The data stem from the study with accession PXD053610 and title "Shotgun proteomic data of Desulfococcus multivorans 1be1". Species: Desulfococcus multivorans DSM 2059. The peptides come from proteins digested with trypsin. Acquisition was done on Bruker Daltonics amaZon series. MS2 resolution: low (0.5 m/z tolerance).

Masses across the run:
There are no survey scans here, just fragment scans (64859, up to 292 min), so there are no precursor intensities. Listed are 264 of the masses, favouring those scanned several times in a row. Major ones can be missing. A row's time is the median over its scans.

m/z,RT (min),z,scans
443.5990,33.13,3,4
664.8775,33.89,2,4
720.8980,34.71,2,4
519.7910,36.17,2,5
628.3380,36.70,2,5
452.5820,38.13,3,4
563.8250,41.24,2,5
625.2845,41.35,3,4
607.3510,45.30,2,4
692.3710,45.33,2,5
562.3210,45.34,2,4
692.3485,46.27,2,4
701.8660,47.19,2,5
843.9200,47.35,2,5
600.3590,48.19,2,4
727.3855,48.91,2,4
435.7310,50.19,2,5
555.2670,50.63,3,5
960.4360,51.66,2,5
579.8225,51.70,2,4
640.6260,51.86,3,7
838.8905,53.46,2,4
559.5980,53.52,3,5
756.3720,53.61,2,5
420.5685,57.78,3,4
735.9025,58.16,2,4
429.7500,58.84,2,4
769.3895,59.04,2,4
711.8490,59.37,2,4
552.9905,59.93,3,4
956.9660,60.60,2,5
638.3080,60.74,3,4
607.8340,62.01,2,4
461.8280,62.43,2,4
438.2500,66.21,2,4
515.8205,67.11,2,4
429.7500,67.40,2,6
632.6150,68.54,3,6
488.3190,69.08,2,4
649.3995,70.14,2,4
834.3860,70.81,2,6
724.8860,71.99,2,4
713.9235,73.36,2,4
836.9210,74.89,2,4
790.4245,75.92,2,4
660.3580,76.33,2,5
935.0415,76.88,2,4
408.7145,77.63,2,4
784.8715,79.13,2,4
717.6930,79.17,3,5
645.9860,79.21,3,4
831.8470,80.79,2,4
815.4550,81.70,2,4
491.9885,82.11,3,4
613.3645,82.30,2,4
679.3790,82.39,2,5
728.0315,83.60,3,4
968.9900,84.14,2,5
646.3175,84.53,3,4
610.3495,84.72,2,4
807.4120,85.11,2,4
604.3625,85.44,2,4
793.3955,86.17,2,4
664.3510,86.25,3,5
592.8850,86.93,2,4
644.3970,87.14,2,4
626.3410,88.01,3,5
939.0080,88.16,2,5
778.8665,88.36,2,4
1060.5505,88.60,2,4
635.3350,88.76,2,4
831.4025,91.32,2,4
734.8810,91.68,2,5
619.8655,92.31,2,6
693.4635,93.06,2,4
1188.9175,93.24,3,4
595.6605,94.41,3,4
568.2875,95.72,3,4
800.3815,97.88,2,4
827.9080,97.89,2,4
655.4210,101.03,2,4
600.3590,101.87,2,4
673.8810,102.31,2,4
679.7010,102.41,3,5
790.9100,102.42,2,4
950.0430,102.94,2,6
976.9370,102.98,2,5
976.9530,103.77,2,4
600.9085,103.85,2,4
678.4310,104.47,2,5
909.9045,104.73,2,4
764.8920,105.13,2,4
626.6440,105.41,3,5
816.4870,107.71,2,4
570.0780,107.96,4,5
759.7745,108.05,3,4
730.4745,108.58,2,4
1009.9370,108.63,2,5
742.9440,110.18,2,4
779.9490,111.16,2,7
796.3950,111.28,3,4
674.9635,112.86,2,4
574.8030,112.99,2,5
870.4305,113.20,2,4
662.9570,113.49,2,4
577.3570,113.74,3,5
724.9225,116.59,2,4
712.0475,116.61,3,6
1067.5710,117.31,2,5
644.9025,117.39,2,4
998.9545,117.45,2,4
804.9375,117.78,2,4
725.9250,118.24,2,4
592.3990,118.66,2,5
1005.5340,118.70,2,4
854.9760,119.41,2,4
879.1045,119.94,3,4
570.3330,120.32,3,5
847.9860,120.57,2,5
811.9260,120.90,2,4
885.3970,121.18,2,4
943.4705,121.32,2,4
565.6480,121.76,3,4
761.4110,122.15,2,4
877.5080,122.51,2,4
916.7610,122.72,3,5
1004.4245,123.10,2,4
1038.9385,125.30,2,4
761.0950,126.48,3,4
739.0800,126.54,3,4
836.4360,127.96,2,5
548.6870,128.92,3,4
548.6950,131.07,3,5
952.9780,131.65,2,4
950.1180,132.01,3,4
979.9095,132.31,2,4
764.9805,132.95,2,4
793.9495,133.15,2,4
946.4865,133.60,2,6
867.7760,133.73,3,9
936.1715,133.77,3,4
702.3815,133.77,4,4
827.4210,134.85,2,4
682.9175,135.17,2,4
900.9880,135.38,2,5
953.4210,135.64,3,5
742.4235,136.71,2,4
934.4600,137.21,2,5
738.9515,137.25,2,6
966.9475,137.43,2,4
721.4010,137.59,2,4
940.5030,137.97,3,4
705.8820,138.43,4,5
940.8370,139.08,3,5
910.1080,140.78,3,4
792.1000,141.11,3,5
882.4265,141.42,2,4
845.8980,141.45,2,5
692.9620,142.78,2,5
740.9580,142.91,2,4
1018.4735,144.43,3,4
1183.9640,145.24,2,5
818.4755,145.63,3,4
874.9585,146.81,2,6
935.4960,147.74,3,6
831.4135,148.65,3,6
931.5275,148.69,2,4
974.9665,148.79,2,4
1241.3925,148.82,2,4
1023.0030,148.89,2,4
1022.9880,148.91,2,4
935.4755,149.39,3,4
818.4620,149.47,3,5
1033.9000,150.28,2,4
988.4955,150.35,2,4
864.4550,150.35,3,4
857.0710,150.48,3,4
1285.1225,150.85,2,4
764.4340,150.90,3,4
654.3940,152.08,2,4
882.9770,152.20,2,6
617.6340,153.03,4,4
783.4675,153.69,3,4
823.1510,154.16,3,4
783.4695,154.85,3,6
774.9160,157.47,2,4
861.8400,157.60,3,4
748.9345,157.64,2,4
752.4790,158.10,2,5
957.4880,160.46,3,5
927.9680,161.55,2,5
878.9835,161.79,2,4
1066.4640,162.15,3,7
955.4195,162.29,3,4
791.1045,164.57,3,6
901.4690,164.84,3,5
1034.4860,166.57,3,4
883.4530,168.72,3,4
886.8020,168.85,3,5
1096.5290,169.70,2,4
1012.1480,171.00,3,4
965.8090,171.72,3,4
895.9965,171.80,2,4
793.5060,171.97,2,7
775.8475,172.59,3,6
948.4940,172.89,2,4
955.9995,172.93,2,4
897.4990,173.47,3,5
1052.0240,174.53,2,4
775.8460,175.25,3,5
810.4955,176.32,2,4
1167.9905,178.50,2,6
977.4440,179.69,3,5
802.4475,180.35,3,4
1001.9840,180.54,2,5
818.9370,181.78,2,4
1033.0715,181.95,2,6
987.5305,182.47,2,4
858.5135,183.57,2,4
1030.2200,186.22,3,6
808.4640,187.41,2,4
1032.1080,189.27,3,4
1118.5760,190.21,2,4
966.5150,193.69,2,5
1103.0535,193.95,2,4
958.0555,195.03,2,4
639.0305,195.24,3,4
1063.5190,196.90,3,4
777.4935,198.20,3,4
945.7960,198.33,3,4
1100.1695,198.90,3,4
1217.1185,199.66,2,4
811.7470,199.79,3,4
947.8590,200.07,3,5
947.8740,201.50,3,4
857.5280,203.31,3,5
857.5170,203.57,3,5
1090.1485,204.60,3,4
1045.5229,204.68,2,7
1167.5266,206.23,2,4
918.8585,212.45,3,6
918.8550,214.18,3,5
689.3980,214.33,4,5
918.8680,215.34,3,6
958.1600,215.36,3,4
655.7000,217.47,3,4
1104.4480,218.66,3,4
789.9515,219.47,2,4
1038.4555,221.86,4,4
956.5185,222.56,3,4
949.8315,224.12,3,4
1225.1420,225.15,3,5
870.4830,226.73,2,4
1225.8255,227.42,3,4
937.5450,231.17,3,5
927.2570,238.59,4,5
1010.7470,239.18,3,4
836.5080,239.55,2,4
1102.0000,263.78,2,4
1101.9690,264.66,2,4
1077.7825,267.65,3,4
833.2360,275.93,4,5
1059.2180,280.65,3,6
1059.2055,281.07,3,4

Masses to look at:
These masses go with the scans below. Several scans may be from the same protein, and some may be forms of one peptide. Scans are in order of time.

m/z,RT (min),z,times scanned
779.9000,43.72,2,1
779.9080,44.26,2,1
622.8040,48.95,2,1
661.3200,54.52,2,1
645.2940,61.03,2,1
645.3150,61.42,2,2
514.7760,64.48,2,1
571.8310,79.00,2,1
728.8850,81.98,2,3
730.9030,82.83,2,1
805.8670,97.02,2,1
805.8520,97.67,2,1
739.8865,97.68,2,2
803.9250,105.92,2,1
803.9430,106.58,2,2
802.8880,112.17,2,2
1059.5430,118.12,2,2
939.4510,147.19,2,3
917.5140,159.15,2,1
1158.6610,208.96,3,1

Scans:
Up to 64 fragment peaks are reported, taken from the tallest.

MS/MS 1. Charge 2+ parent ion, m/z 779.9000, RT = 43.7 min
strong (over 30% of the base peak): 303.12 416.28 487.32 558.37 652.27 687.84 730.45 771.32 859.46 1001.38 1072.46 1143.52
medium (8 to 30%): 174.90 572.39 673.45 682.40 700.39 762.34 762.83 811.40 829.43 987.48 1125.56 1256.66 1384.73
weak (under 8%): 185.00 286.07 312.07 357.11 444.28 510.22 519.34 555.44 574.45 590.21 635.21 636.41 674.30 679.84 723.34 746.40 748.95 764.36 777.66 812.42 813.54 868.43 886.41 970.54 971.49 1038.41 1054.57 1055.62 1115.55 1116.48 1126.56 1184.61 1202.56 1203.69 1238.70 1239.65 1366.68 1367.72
Candidates:
1. IAATSQQEGDAALQR (99%)
From: Polyribonucleotide nucleotidyltransferase (pnp, S7UYB7)
Peak labels:
* 771.32 = precursor-H2O^2
* 416.28 = y3
* 687.84 = y13^2
* 652.27 = y12^2
* 487.32 = y4
* 730.45 = y7
* 1143.52 = b12
* 558.37 = y5
* 1001.38 = b10
* 859.46 = y8
* 1072.46 = b11
* 303.12 = y2
* 1256.66 = b13
* 1384.73 = b14
* 987.48 = y9
* 829.43 = b8
* 700.39 = b7
* 572.39 = b6
* 1125.56 = b12-H2O
* 811.40 = b8-H2O
* 673.45 = y6
* 682.40 = b7-H2O
* 1202.56 = y11
* 1203.69 = y11 13C
* 1054.57 = b11-H2O
* 886.41 = b9
* 1367.72 = b14-NH3
* 1238.70 = b13-H2O
* 555.44 = b6-NH3
* 1366.68 = b14-H2O
* 674.30 = y6 13C
* 868.43 = b9-H2O
* 1184.61 = y11-H2O
* 723.34 = y14^2
* 444.28 = b5
* 970.54 = y9-NH3

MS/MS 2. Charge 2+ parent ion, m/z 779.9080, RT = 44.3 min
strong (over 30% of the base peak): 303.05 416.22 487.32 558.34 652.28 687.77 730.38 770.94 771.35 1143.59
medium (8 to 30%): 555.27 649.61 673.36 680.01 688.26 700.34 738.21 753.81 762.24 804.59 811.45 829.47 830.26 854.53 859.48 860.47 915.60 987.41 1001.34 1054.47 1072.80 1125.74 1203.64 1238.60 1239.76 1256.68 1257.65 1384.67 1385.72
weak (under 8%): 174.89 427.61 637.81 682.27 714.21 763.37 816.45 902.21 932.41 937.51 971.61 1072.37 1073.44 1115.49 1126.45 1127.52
Same precursor as scan 1. Shared peaks include that scan's y4, y5, y6, y7, y8, y9, y12^2 and y13^2.
Candidates:
1. IAATSQQEGDAALQR (99%)
From: Polyribonucleotide nucleotidyltransferase (pnp, S7UYB7)
Peak labels:
* 771.35 = precursor-H2O^2
* 416.22 = y3
* 652.28 = y12^2
* 730.38 = y7
* 1143.59 = b12
* 487.32 = y4
* 687.77 = y13^2
* 558.34 = y5
* 303.05 = y2
* 987.41 = y9
* 1001.34 = b10
* 829.47 = b8
* 1256.68 = b13
* 859.48 = y8
* 811.45 = b8-H2O
* 700.34 = b7
* 673.36 = y6
* 1054.47 = b11-H2O
* 1384.67 = b14
* 1238.60 = b13-H2O
* 1239.76 = b13-H2O 13C
* 1385.72 = b14 13C
* 555.27 = b6-NH3
* 1126.45 = b12-NH3
* 1127.52 = b12-NH3 13C
* 1072.37 = b11
* 682.27 = b7-H2O

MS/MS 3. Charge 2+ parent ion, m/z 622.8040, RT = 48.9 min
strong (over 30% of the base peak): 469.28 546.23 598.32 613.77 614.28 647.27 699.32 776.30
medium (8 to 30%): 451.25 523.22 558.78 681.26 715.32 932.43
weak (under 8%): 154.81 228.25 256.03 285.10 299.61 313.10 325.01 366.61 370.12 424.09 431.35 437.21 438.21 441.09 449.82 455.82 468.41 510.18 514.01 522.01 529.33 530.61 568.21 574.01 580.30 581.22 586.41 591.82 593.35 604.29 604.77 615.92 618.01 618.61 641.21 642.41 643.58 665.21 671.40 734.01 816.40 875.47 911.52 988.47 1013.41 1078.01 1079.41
Candidates:
1. GAALGVETPC(+57.02)NR (99%)
From: 2-dehydropantoate 2-reductase (dsmv_0569, S7UPD8)
Peak labels:
* 613.77 = precursor-H2O^2
* 546.23 = y4
* 776.30 = y6
* 699.32 = b8
* 647.27 = y5
* 469.28 = b6
* 598.32 = b7
* 681.26 = b8-H2O
* 932.43 = y8
* 451.25 = b6-H2O
* 523.22 = y9^2
* 558.78 = y10^2
* 875.47 = y7
* 580.30 = b7-H2O
* 370.12 = b5
* 285.10 = a4
* 671.40 = a8
* 313.10 = b4

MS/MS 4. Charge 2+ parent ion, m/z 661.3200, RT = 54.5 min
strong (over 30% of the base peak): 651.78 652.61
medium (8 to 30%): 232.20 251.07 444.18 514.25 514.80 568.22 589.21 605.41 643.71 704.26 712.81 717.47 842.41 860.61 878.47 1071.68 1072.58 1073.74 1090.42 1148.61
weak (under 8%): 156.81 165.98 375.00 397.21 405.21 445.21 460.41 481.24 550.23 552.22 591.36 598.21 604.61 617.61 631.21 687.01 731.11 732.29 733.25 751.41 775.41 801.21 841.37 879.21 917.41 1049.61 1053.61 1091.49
Candidates:
1. IHTESYFPDGR (99%)
From: Nickel transport protein (dsmv_2469, S7TSA6)
Peak labels:
* 652.61 = precursor-H2O^2
* 1090.42 = b9
* 1071.68 = y9
* 568.22 = b5
* 444.18 = y4
* 251.07 = b2
* 232.20 = y2
* 878.47 = b7
* 1053.61 = y9-H2O
* 731.11 = b6
* 591.36 = y5
* 481.24 = b4
* 550.23 = b5-H2O
* 1091.49 = b9 13C
* 841.37 = y7

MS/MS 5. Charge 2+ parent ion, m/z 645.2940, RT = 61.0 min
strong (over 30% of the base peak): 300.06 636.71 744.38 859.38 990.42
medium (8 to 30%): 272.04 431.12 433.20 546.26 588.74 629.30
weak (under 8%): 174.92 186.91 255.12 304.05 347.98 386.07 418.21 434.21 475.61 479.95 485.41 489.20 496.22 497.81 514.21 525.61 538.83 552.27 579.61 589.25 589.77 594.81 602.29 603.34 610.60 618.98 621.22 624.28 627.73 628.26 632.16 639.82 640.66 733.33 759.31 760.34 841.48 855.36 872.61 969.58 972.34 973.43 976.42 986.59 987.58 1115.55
Candidates:
1. IWMDTPQNER (99%)
From: 4Fe-4S ferredoxin-type domain-containing protein (dsmv_2374, S7V7F3)
Peak labels:
* 990.42 = y8
* 636.71 = precursor-H2O^2
* 300.06 = b2
* 859.38 = y7
* 744.38 = y6
* 431.12 = b3
* 546.26 = y4 or b4
* 629.30 = b5-H2O
* 272.04 = a2
* 588.74 = y9^2
* 418.21 = y3
* 304.05 = y2
* 1115.55 = b9
* 972.34 = y8-H2O
* 855.36 = b7-NH3

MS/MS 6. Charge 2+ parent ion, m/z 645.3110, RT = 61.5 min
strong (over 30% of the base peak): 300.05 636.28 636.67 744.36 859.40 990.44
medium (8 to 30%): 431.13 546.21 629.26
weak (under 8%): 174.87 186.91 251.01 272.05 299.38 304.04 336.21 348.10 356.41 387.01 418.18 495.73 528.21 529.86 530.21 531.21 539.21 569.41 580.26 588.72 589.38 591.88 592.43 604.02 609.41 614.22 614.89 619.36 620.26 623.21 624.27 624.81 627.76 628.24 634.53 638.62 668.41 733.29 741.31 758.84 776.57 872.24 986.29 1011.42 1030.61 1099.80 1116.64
The same precursor as scan 5. The peaks in common include that scan's b2, b3, y2, y3, y6, y7, y8 and y9^2.
Candidates:
1. IWMDTPQNER (99%)
From: 4Fe-4S ferredoxin-type domain-containing protein (dsmv_2374, S7V7F3)
Peak labels:
* 636.28 = precursor-H2O^2
* 990.44 = y8
* 300.05 = b2
* 744.36 = y6
* 859.40 = y7
* 546.21 = b4 or y4
* 431.13 = b3
* 629.26 = b5-H2O
* 272.05 = a2
* 304.04 = y2
* 588.72 = y9^2
* 872.24 = b7
* 495.73 = y8^2
* 986.29 = b8
* 418.18 = y3

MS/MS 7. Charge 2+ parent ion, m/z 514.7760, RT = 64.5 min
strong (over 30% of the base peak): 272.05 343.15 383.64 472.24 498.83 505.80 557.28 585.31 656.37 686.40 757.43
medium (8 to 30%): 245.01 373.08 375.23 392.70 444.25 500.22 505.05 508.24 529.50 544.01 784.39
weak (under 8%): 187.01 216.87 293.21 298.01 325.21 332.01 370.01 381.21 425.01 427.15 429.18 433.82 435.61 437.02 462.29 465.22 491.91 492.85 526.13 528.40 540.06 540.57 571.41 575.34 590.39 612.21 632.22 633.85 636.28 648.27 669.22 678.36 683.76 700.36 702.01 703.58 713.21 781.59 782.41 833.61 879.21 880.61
Candidates:
1. MLQALEAPR (99%)
From: Polyribonucleotide nucleotidyltransferase (pnp, S7UYB7)
Peak labels:
* 472.24 = y4
* 343.15 = y3
* 557.28 = b5
* 272.05 = y2
* 505.80 = precursor-H2O^2
* 686.40 = b6
* 585.31 = y5
* 656.37 = y6
* 757.43 = b7
* 392.70 = y7^2
* 784.39 = y7
* 444.25 = b4
* 245.01 = b2
* 373.08 = b3
* 325.21 = y3-H2O
* 427.15 = b4-NH3
* 669.22 = b6-NH3

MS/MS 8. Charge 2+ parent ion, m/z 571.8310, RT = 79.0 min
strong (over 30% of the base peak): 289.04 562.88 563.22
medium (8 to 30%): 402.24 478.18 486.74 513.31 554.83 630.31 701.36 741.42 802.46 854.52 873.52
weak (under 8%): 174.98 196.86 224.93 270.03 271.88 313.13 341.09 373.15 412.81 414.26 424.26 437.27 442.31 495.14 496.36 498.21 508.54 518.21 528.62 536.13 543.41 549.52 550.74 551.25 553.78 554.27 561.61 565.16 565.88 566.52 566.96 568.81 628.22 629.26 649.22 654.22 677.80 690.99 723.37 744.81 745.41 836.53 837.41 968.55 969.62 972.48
Candidates:
1. VAVATADILNR (99%)
From: 4Fe-4S ferredoxin-type domain-containing protein (dsmv_2374, S7V7F3)
Peak labels:
* 562.88 = precursor-H2O^2
* 289.04 = y2
* 486.74 = y9^2
* 854.52 = b9
* 630.31 = y5
* 513.31 = b6
* 402.24 = y3
* 701.36 = y6
* 802.46 = y7
* 873.52 = y8
* 741.42 = b8
* 972.48 = y9
* 836.53 = b9-H2O
* 442.31 = b5
* 341.09 = b4
* 424.26 = b5-H2O
* 628.22 = b7
* 498.21 = y4-NH3
* 968.55 = b10
* 313.13 = a4
* 270.03 = b3
* 969.62 = b10 13C
* 174.98 = y1
* 723.37 = b8-H2O
* 414.26 = a5
* 629.26 = b7 13C
* 837.41 = b9-H2O 13C

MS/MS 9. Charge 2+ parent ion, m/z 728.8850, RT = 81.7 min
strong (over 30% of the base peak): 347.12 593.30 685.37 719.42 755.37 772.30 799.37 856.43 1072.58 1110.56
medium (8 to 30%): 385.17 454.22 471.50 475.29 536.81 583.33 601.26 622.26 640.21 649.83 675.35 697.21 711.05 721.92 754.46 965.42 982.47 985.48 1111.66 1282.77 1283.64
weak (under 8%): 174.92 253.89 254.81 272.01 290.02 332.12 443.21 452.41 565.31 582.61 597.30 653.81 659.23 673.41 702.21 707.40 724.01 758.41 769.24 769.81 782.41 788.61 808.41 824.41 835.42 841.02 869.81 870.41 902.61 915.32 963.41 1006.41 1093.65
Candidates:
1. ASIISEGNPLQGDR (99%)
From: 4Fe-4S ferredoxin-type domain-containing protein (dsmv_2374, S7V7F3)
Peak labels:
* 719.42 = precursor-H2O^2
* 685.37 = y6
* 856.43 = y8
* 347.12 = y3
* 799.37 = y7
* 1072.58 = y10
* 1110.56 = b11
* 772.30 = b8
* 593.30 = y11^2
* 755.37 = b8-NH3
* 385.17 = b4
* 985.48 = y9
* 475.29 = y4
* 640.21 = b7-H2O
* 601.26 = b6
* 583.33 = b6-H2O
* 454.22 = b5-H2O
* 982.47 = b10
* 965.42 = b10-NH3
* 1282.77 = b13
* 649.83 = y12^2
* 1111.66 = b11 13C
* 1283.64 = b13 13C
* 754.46 = b8-H2O
* 536.81 = y10^2
* 290.02 = y2
* 782.41 = y7-NH3
* 1093.65 = b11-NH3

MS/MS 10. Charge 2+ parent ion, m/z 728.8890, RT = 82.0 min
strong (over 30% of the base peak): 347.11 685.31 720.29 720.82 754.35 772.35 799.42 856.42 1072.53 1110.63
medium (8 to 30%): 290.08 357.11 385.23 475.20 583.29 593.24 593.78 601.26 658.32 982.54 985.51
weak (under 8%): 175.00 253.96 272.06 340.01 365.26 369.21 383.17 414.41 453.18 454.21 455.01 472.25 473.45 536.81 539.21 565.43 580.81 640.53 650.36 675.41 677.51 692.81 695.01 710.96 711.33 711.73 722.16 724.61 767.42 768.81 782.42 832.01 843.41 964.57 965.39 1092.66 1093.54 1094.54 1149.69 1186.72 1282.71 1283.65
Same precursor as scan 9 and at about the same time. Recurring here: scan 9's y4, y6, y7, y8, y9, y10, y10^2 and y11^2.
Candidates:
1. ASIISEGNPLQGDR (99%)
From: 4Fe-4S ferredoxin-type domain-containing protein (dsmv_2374, S7V7F3)
Peak labels:
* 685.31 = y6
* 856.42 = y8
* 799.42 = y7
* 754.35 = b8-H2O
* 772.35 = b8
* 347.11 = y3
* 720.29 = precursor-H2O^2
* 1110.63 = b11
* 1072.53 = y10
* 720.82 = precursor-NH3^2
* 475.20 = y4
* 593.24 = y11^2
* 658.32 = b7
* 601.26 = b6
* 982.54 = b10
* 985.51 = y9
* 385.23 = b4
* 583.29 = b6-H2O
* 357.11 = a4
* 290.08 = y2
* 964.57 = b10-H2O
* 175.00 = y1
* 1282.71 = b13
* 1283.65 = b13 13C
* 1092.66 = b11-H2O
* 536.81 = y10^2
* 472.25 = b5
* 454.21 = b5-H2O
* 1149.69 = b12-H2O
* 782.42 = y7-NH3

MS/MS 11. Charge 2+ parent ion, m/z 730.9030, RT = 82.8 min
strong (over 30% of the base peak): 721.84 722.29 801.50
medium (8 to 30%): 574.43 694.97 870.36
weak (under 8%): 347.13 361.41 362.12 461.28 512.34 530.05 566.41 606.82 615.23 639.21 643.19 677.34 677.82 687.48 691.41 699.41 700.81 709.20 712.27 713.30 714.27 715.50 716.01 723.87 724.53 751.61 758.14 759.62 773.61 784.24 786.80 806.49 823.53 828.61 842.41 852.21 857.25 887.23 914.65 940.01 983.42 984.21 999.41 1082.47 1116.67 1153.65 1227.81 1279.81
Candidates:
1. QSESDINIIVAGSK (99%)
From: Polyribonucleotide nucleotidyltransferase (pnp, S7UYB7)
Peak labels:
* 721.84 = precursor-H2O^2
* 801.50 = y8
* 870.36 = b8-NH3
* 574.43 = y6
* 530.05 = b5-NH3
* 643.19 = b6-NH3
* 362.12 = y4
* 914.65 = y9
* 461.28 = y5
* 983.42 = b9-NH3
* 687.48 = y7
* 1082.47 = b10-NH3

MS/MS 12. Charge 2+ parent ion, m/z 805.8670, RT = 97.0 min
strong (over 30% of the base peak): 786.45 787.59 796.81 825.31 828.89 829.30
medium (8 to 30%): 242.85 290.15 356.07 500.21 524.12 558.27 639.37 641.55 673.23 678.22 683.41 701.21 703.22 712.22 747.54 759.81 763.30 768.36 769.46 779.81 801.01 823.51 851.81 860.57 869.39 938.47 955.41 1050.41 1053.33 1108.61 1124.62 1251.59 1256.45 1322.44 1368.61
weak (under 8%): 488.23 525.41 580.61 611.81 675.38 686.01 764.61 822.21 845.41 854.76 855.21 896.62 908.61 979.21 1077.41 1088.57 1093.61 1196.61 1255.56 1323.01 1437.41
Candidates:
1. NQIMADLGEDYADR (99%)
From: Polyribonucleotide nucleotidyltransferase (pnp, S7UYB7)
Peak labels:
* 796.81 = precursor-H2O^2
* 825.31 = y7
* 786.45 = b7
* 955.41 = b9-NH3
* 1368.61 = y12
* 558.27 = b5
* 356.07 = b3
* 1124.62 = y10
* 769.46 = b7-NH3
* 524.12 = y4
* 290.15 = y2
* 639.37 = y5
* 938.47 = y8
* 673.23 = b6
* 1053.33 = y9
* 768.36 = y6
* 1255.56 = y11

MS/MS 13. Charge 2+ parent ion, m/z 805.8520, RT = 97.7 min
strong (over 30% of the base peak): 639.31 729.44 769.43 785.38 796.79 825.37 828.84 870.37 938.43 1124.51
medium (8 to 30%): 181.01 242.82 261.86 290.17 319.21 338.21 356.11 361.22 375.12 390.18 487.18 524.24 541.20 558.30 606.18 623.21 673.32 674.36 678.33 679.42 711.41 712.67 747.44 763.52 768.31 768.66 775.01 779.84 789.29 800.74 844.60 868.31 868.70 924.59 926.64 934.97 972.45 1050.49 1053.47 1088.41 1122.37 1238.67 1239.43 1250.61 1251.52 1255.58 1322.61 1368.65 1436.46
The same precursor as scan 12. The peaks in common include scan 12's y5, y6, y7, y8, y9, y10, y11 and y12.
Candidates:
1. NQIMADLGEDYADR (99%)
From: Polyribonucleotide nucleotidyltransferase (pnp, S7UYB7)
Peak labels:
* 796.79 = precursor-H2O^2
* 825.37 = y7
* 769.43 = b7-NH3
* 1124.51 = y10
* 639.31 = y5
* 938.43 = y8
* 541.20 = b5-NH3
* 356.11 = b3
* 361.22 = y3
* 290.17 = y2
* 558.30 = b5
* 1255.58 = y11
* 1053.47 = y9
* 1250.61 = b11
* 524.24 = y4
* 768.31 = y6
* 673.32 = b6
* 1368.65 = y12
* 487.18 = b4
* 1251.52 = b11 13C
* 972.45 = b9
* 338.21 = b3-H2O

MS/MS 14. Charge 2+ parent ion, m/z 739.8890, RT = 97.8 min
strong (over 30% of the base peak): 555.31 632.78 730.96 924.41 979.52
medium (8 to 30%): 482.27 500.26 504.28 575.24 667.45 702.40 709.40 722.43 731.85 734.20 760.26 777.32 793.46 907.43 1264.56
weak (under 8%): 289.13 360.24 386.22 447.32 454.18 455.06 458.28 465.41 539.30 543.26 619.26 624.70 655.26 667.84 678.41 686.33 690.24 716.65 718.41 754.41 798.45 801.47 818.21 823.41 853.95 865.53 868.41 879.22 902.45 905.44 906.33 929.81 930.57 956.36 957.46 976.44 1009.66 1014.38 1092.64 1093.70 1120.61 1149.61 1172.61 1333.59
Candidates:
1. VATNYEVFPPSVR (99%)
From: 4Fe-4S ferredoxin-type domain-containing protein (dsmv_2374, S7V7F3)
Peak labels:
* 555.31 = y5
* 924.41 = b8
* 730.96 = precursor-H2O^2
* 760.26 = b7-NH3
* 702.40 = y6
* 777.32 = b7
* 907.43 = b8-NH3
* 906.33 = b8-H2O
* 801.47 = y7
* 1093.70 = y9
* 386.22 = b4
* 678.41 = b6
* 458.28 = y4

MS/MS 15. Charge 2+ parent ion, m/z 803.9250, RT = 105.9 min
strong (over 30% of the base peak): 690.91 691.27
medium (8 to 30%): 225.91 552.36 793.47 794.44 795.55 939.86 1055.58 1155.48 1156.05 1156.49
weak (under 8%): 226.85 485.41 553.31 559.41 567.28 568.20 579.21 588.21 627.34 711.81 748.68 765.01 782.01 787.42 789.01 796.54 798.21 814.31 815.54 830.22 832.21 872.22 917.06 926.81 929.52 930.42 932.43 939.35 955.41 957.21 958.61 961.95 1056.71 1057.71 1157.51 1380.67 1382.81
Candidates:
1. ILPKPEDFDYTIR (90%)
From: Polyribonucleotide nucleotidyltransferase (pnp, S7UYB7)
Peak labels:
* 690.91 = y11^2
* 1055.58 = b9
* 552.36 = y4
* 1155.48 = y9
* 793.47 = b7
* 553.31 = y4 13C
* 1056.71 = b9 13C
* 929.52 = y7
* 814.31 = y6
* 1380.67 = y11
* 930.42 = y7 13C

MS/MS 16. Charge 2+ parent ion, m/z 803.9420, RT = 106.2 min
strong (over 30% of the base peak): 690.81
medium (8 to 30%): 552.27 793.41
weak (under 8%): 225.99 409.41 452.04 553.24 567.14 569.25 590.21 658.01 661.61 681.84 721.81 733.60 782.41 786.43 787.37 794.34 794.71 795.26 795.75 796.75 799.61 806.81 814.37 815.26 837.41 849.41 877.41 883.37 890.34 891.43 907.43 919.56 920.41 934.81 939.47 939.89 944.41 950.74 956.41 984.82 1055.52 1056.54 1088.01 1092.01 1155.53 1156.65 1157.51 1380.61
The same precursor as scan 15 and at about the same time. Shared peaks include scan 15's b7, b9, y4, y6, y9, y11 and y11^2.
Candidates:
1. ILPKPEDFDYTIR (90%)
From: Polyribonucleotide nucleotidyltransferase (pnp, S7UYB7)
Peak labels:
* 690.81 = y11^2
* 793.41 = b7
* 552.27 = y4
* 1055.52 = b9
* 1155.53 = y9
* 794.34 = b7 13C
* 681.84 = y11-H2O^2
* 1380.61 = y11
* 1056.54 = b9 13C
* 814.37 = y6
* 815.26 = y6 13C

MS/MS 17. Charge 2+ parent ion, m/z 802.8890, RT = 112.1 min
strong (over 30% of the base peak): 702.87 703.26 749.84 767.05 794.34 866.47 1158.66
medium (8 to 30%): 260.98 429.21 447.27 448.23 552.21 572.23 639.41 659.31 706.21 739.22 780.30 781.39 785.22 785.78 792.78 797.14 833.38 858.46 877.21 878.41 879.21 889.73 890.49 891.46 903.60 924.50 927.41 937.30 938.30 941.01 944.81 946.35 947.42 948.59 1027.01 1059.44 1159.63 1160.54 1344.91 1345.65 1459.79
Candidates:
1. AELEEMKDLVWNK (99%)
From: TmcB2 (dsmv_3495, S7TBN3)
Peak labels:
* 702.87 = y11^2
* 767.05 = y12^2
* 703.26 = b6
* 794.34 = precursor-H2O^2
* 1158.66 = b10
* 659.31 = y5
* 1159.63 = b10 13C
* 260.98 = y2
* 429.21 = y3-H2O
* 447.27 = y3
* 1059.44 = b9
* 946.35 = b8
* 572.23 = b5

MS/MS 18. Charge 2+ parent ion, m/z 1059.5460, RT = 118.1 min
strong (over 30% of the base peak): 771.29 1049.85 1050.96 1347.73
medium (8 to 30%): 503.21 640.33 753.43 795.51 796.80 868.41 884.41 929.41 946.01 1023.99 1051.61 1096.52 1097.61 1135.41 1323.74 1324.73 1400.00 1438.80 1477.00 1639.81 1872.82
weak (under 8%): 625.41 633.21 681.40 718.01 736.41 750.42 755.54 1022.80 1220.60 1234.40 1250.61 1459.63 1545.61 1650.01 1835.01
Candidates:
1. INEITAEPEVGAVYEGTVVK (90%)
From: Polyribonucleotide nucleotidyltransferase (pnp, S7UYB7)
Peak labels:
* 1347.73 = y13
* 771.29 = b7
* 1050.96 = precursor-H2O^2
* 753.43 = b7-H2O
* 1323.74 = b13
* 868.41 = b8
* 795.51 = y7
* 1324.73 = b13 13C
* 1135.41 = b11-H2O
* 1872.82 = b18
* 1096.52 = b10
* 946.01 = y18^2
* 503.21 = y5
* 1477.00 = y14
* 1250.61 = y12
* 625.41 = b6-NH3
* 1459.63 = y14-NH3

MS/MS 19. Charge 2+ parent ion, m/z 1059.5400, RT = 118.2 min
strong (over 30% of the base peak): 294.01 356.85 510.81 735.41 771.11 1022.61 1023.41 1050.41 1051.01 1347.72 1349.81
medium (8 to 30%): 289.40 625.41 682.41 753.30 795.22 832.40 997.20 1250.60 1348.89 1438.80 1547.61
Same precursor as scan 18 and at about the same time. Shared peaks include that scan's b7, y7, y12 and y13.
Candidates:
1. INEITAEPEVGAVYEGTVVK (90%)
From: Polyribonucleotide nucleotidyltransferase (pnp, S7UYB7)
Peak labels:
* 1347.72 = y13
* 1050.41 = precursor-H2O^2
* 771.11 = b7
* 1022.61 = y10
* 356.85 = b3
* 625.41 = y12^2 or b6-NH3
* 1547.61 = y15
* 997.20 = b9
* 1348.89 = y13 13C
* 1250.60 = y12
* 753.30 = b7-H2O
* 795.22 = y7

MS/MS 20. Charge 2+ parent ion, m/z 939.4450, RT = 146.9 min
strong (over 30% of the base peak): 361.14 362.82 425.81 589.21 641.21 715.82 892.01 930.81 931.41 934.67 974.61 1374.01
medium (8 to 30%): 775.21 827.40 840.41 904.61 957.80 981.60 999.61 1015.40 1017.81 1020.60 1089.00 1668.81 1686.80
Candidates:
1. QATFGLNEIEGEDIWR (90%)
From: 4Fe-4S ferredoxin-type domain-containing protein (dsmv_2374, S7V7F3)
Peak labels:
* 930.81 = precursor-H2O^2
* 1374.01 = y11
* 361.14 = y2
* 589.21 = y4
* 715.82 = y12^2
* 931.41 = precursor-NH3^2
* 974.61 = b9
* 904.61 = y7
* 775.21 = y6
* 999.61 = y8-H2O
* 1017.81 = y8
* 1686.80 = b15-NH3

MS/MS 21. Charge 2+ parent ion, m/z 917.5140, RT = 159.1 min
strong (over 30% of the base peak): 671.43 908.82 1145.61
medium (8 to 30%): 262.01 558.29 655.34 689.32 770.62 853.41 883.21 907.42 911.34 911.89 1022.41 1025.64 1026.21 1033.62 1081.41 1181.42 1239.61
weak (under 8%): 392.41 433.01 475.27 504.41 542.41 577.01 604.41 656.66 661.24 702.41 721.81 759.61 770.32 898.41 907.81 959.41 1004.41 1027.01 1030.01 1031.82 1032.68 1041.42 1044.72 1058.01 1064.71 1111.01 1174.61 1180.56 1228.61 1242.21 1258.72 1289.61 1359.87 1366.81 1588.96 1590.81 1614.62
Candidates:
1. (-17.03)-QLHITLPYDDPLAQVK (90%)
From: 2-dehydropantoate 2-reductase (dsmv_0569, S7UPD8)
Peak labels:
* 1145.61 = y10
* 908.82 = precursor-H2O^2
* 671.43 = b6-H2O or y12-H2O^2
* 689.32 = b6
* 853.41 = y15-H2O^2 or y15-NH3^2
* 558.29 = y5 or b5-H2O
* 655.34 = y6
* 475.27 = b4
* 770.32 = y7

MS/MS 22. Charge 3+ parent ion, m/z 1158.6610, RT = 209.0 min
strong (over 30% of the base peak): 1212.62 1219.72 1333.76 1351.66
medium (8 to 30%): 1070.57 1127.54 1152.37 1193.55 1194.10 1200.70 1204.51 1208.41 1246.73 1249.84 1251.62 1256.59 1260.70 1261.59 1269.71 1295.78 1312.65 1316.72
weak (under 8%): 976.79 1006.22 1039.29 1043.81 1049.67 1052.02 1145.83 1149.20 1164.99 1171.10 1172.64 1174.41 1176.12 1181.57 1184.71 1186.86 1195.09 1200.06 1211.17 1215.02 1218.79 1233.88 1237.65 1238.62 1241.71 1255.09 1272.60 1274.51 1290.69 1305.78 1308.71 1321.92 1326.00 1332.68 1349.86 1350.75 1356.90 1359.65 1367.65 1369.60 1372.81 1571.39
Candidates: unassigned

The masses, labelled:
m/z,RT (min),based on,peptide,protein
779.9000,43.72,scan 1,IAATSQQEGDAALQR,pnp
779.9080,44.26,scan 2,IAATSQQEGDAALQR,pnp
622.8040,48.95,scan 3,GAALGVETPC(+57.02)NR,2-dehydropantoate 2-reductase (S7UPD8)
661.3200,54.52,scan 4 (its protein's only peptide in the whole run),IHTESYFPDGR,Nickel transport protein (S7TSA6) (rests on one peptide)
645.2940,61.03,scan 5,IWMDTPQNER,4Fe-4S ferredoxin-type domain-containing protein (S7V7F3)
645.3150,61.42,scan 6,IWMDTPQNER,4Fe-4S ferredoxin-type domain-containing protein (S7V7F3)
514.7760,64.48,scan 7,MLQALEAPR,pnp
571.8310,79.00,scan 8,VAVATADILNR,4Fe-4S ferredoxin-type domain-containing protein (S7V7F3)
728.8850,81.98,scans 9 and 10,ASIISEGNPLQGDR,4Fe-4S ferredoxin-type domain-containing protein (S7V7F3)
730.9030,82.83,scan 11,QSESDINIIVAGSK,pnp
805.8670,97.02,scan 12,NQIMADLGEDYADR,pnp
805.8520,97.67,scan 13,NQIMADLGEDYADR,pnp
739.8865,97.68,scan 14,VATNYEVFPPSVR,4Fe-4S ferredoxin-type domain-containing protein (S7V7F3)
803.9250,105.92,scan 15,ILPKPEDFDYTIR,pnp
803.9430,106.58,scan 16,ILPKPEDFDYTIR,pnp
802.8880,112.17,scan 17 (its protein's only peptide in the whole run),AELEEMKDLVWNK,TmcB2 (S7TBN3) (rests on one peptide)
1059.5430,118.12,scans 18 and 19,INEITAEPEVGAVYEGTVVK,pnp
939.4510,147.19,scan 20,QATFGLNEIEGEDIWR,4Fe-4S ferredoxin-type domain-containing protein (S7V7F3)
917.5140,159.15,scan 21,(-17.03)-QLHITLPYDDPLAQVK,2-dehydropantoate 2-reductase (S7UPD8)
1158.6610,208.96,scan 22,unassigned,-

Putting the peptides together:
- Scans 1, 2, 7, 11, 12, 13, 15, 16, 18 and 19: 6 peptides of Polyribonucleotide nucleotidyltransferase (pnp, S7UYB7). These scans cover residues 169-182, 274-287, 412-424, 535-543 and 595-629 of its 697 residues.
- Scans 3 and 21: 2 peptides of 2-dehydropantoate 2-reductase (dsmv_0569, S7UPD8). These scans cover residues 229-244 and 280-291 of its 309 residues.
- Scans 5, 6, 8, 9, 10, 14 and 20: 5 peptides of 4Fe-4S ferredoxin-type domain-containing protein (dsmv_2374, S7V7F3). These scans cover residues 51-66, 93-105, 112-125, 163-173 and 320-329 of its 383 residues.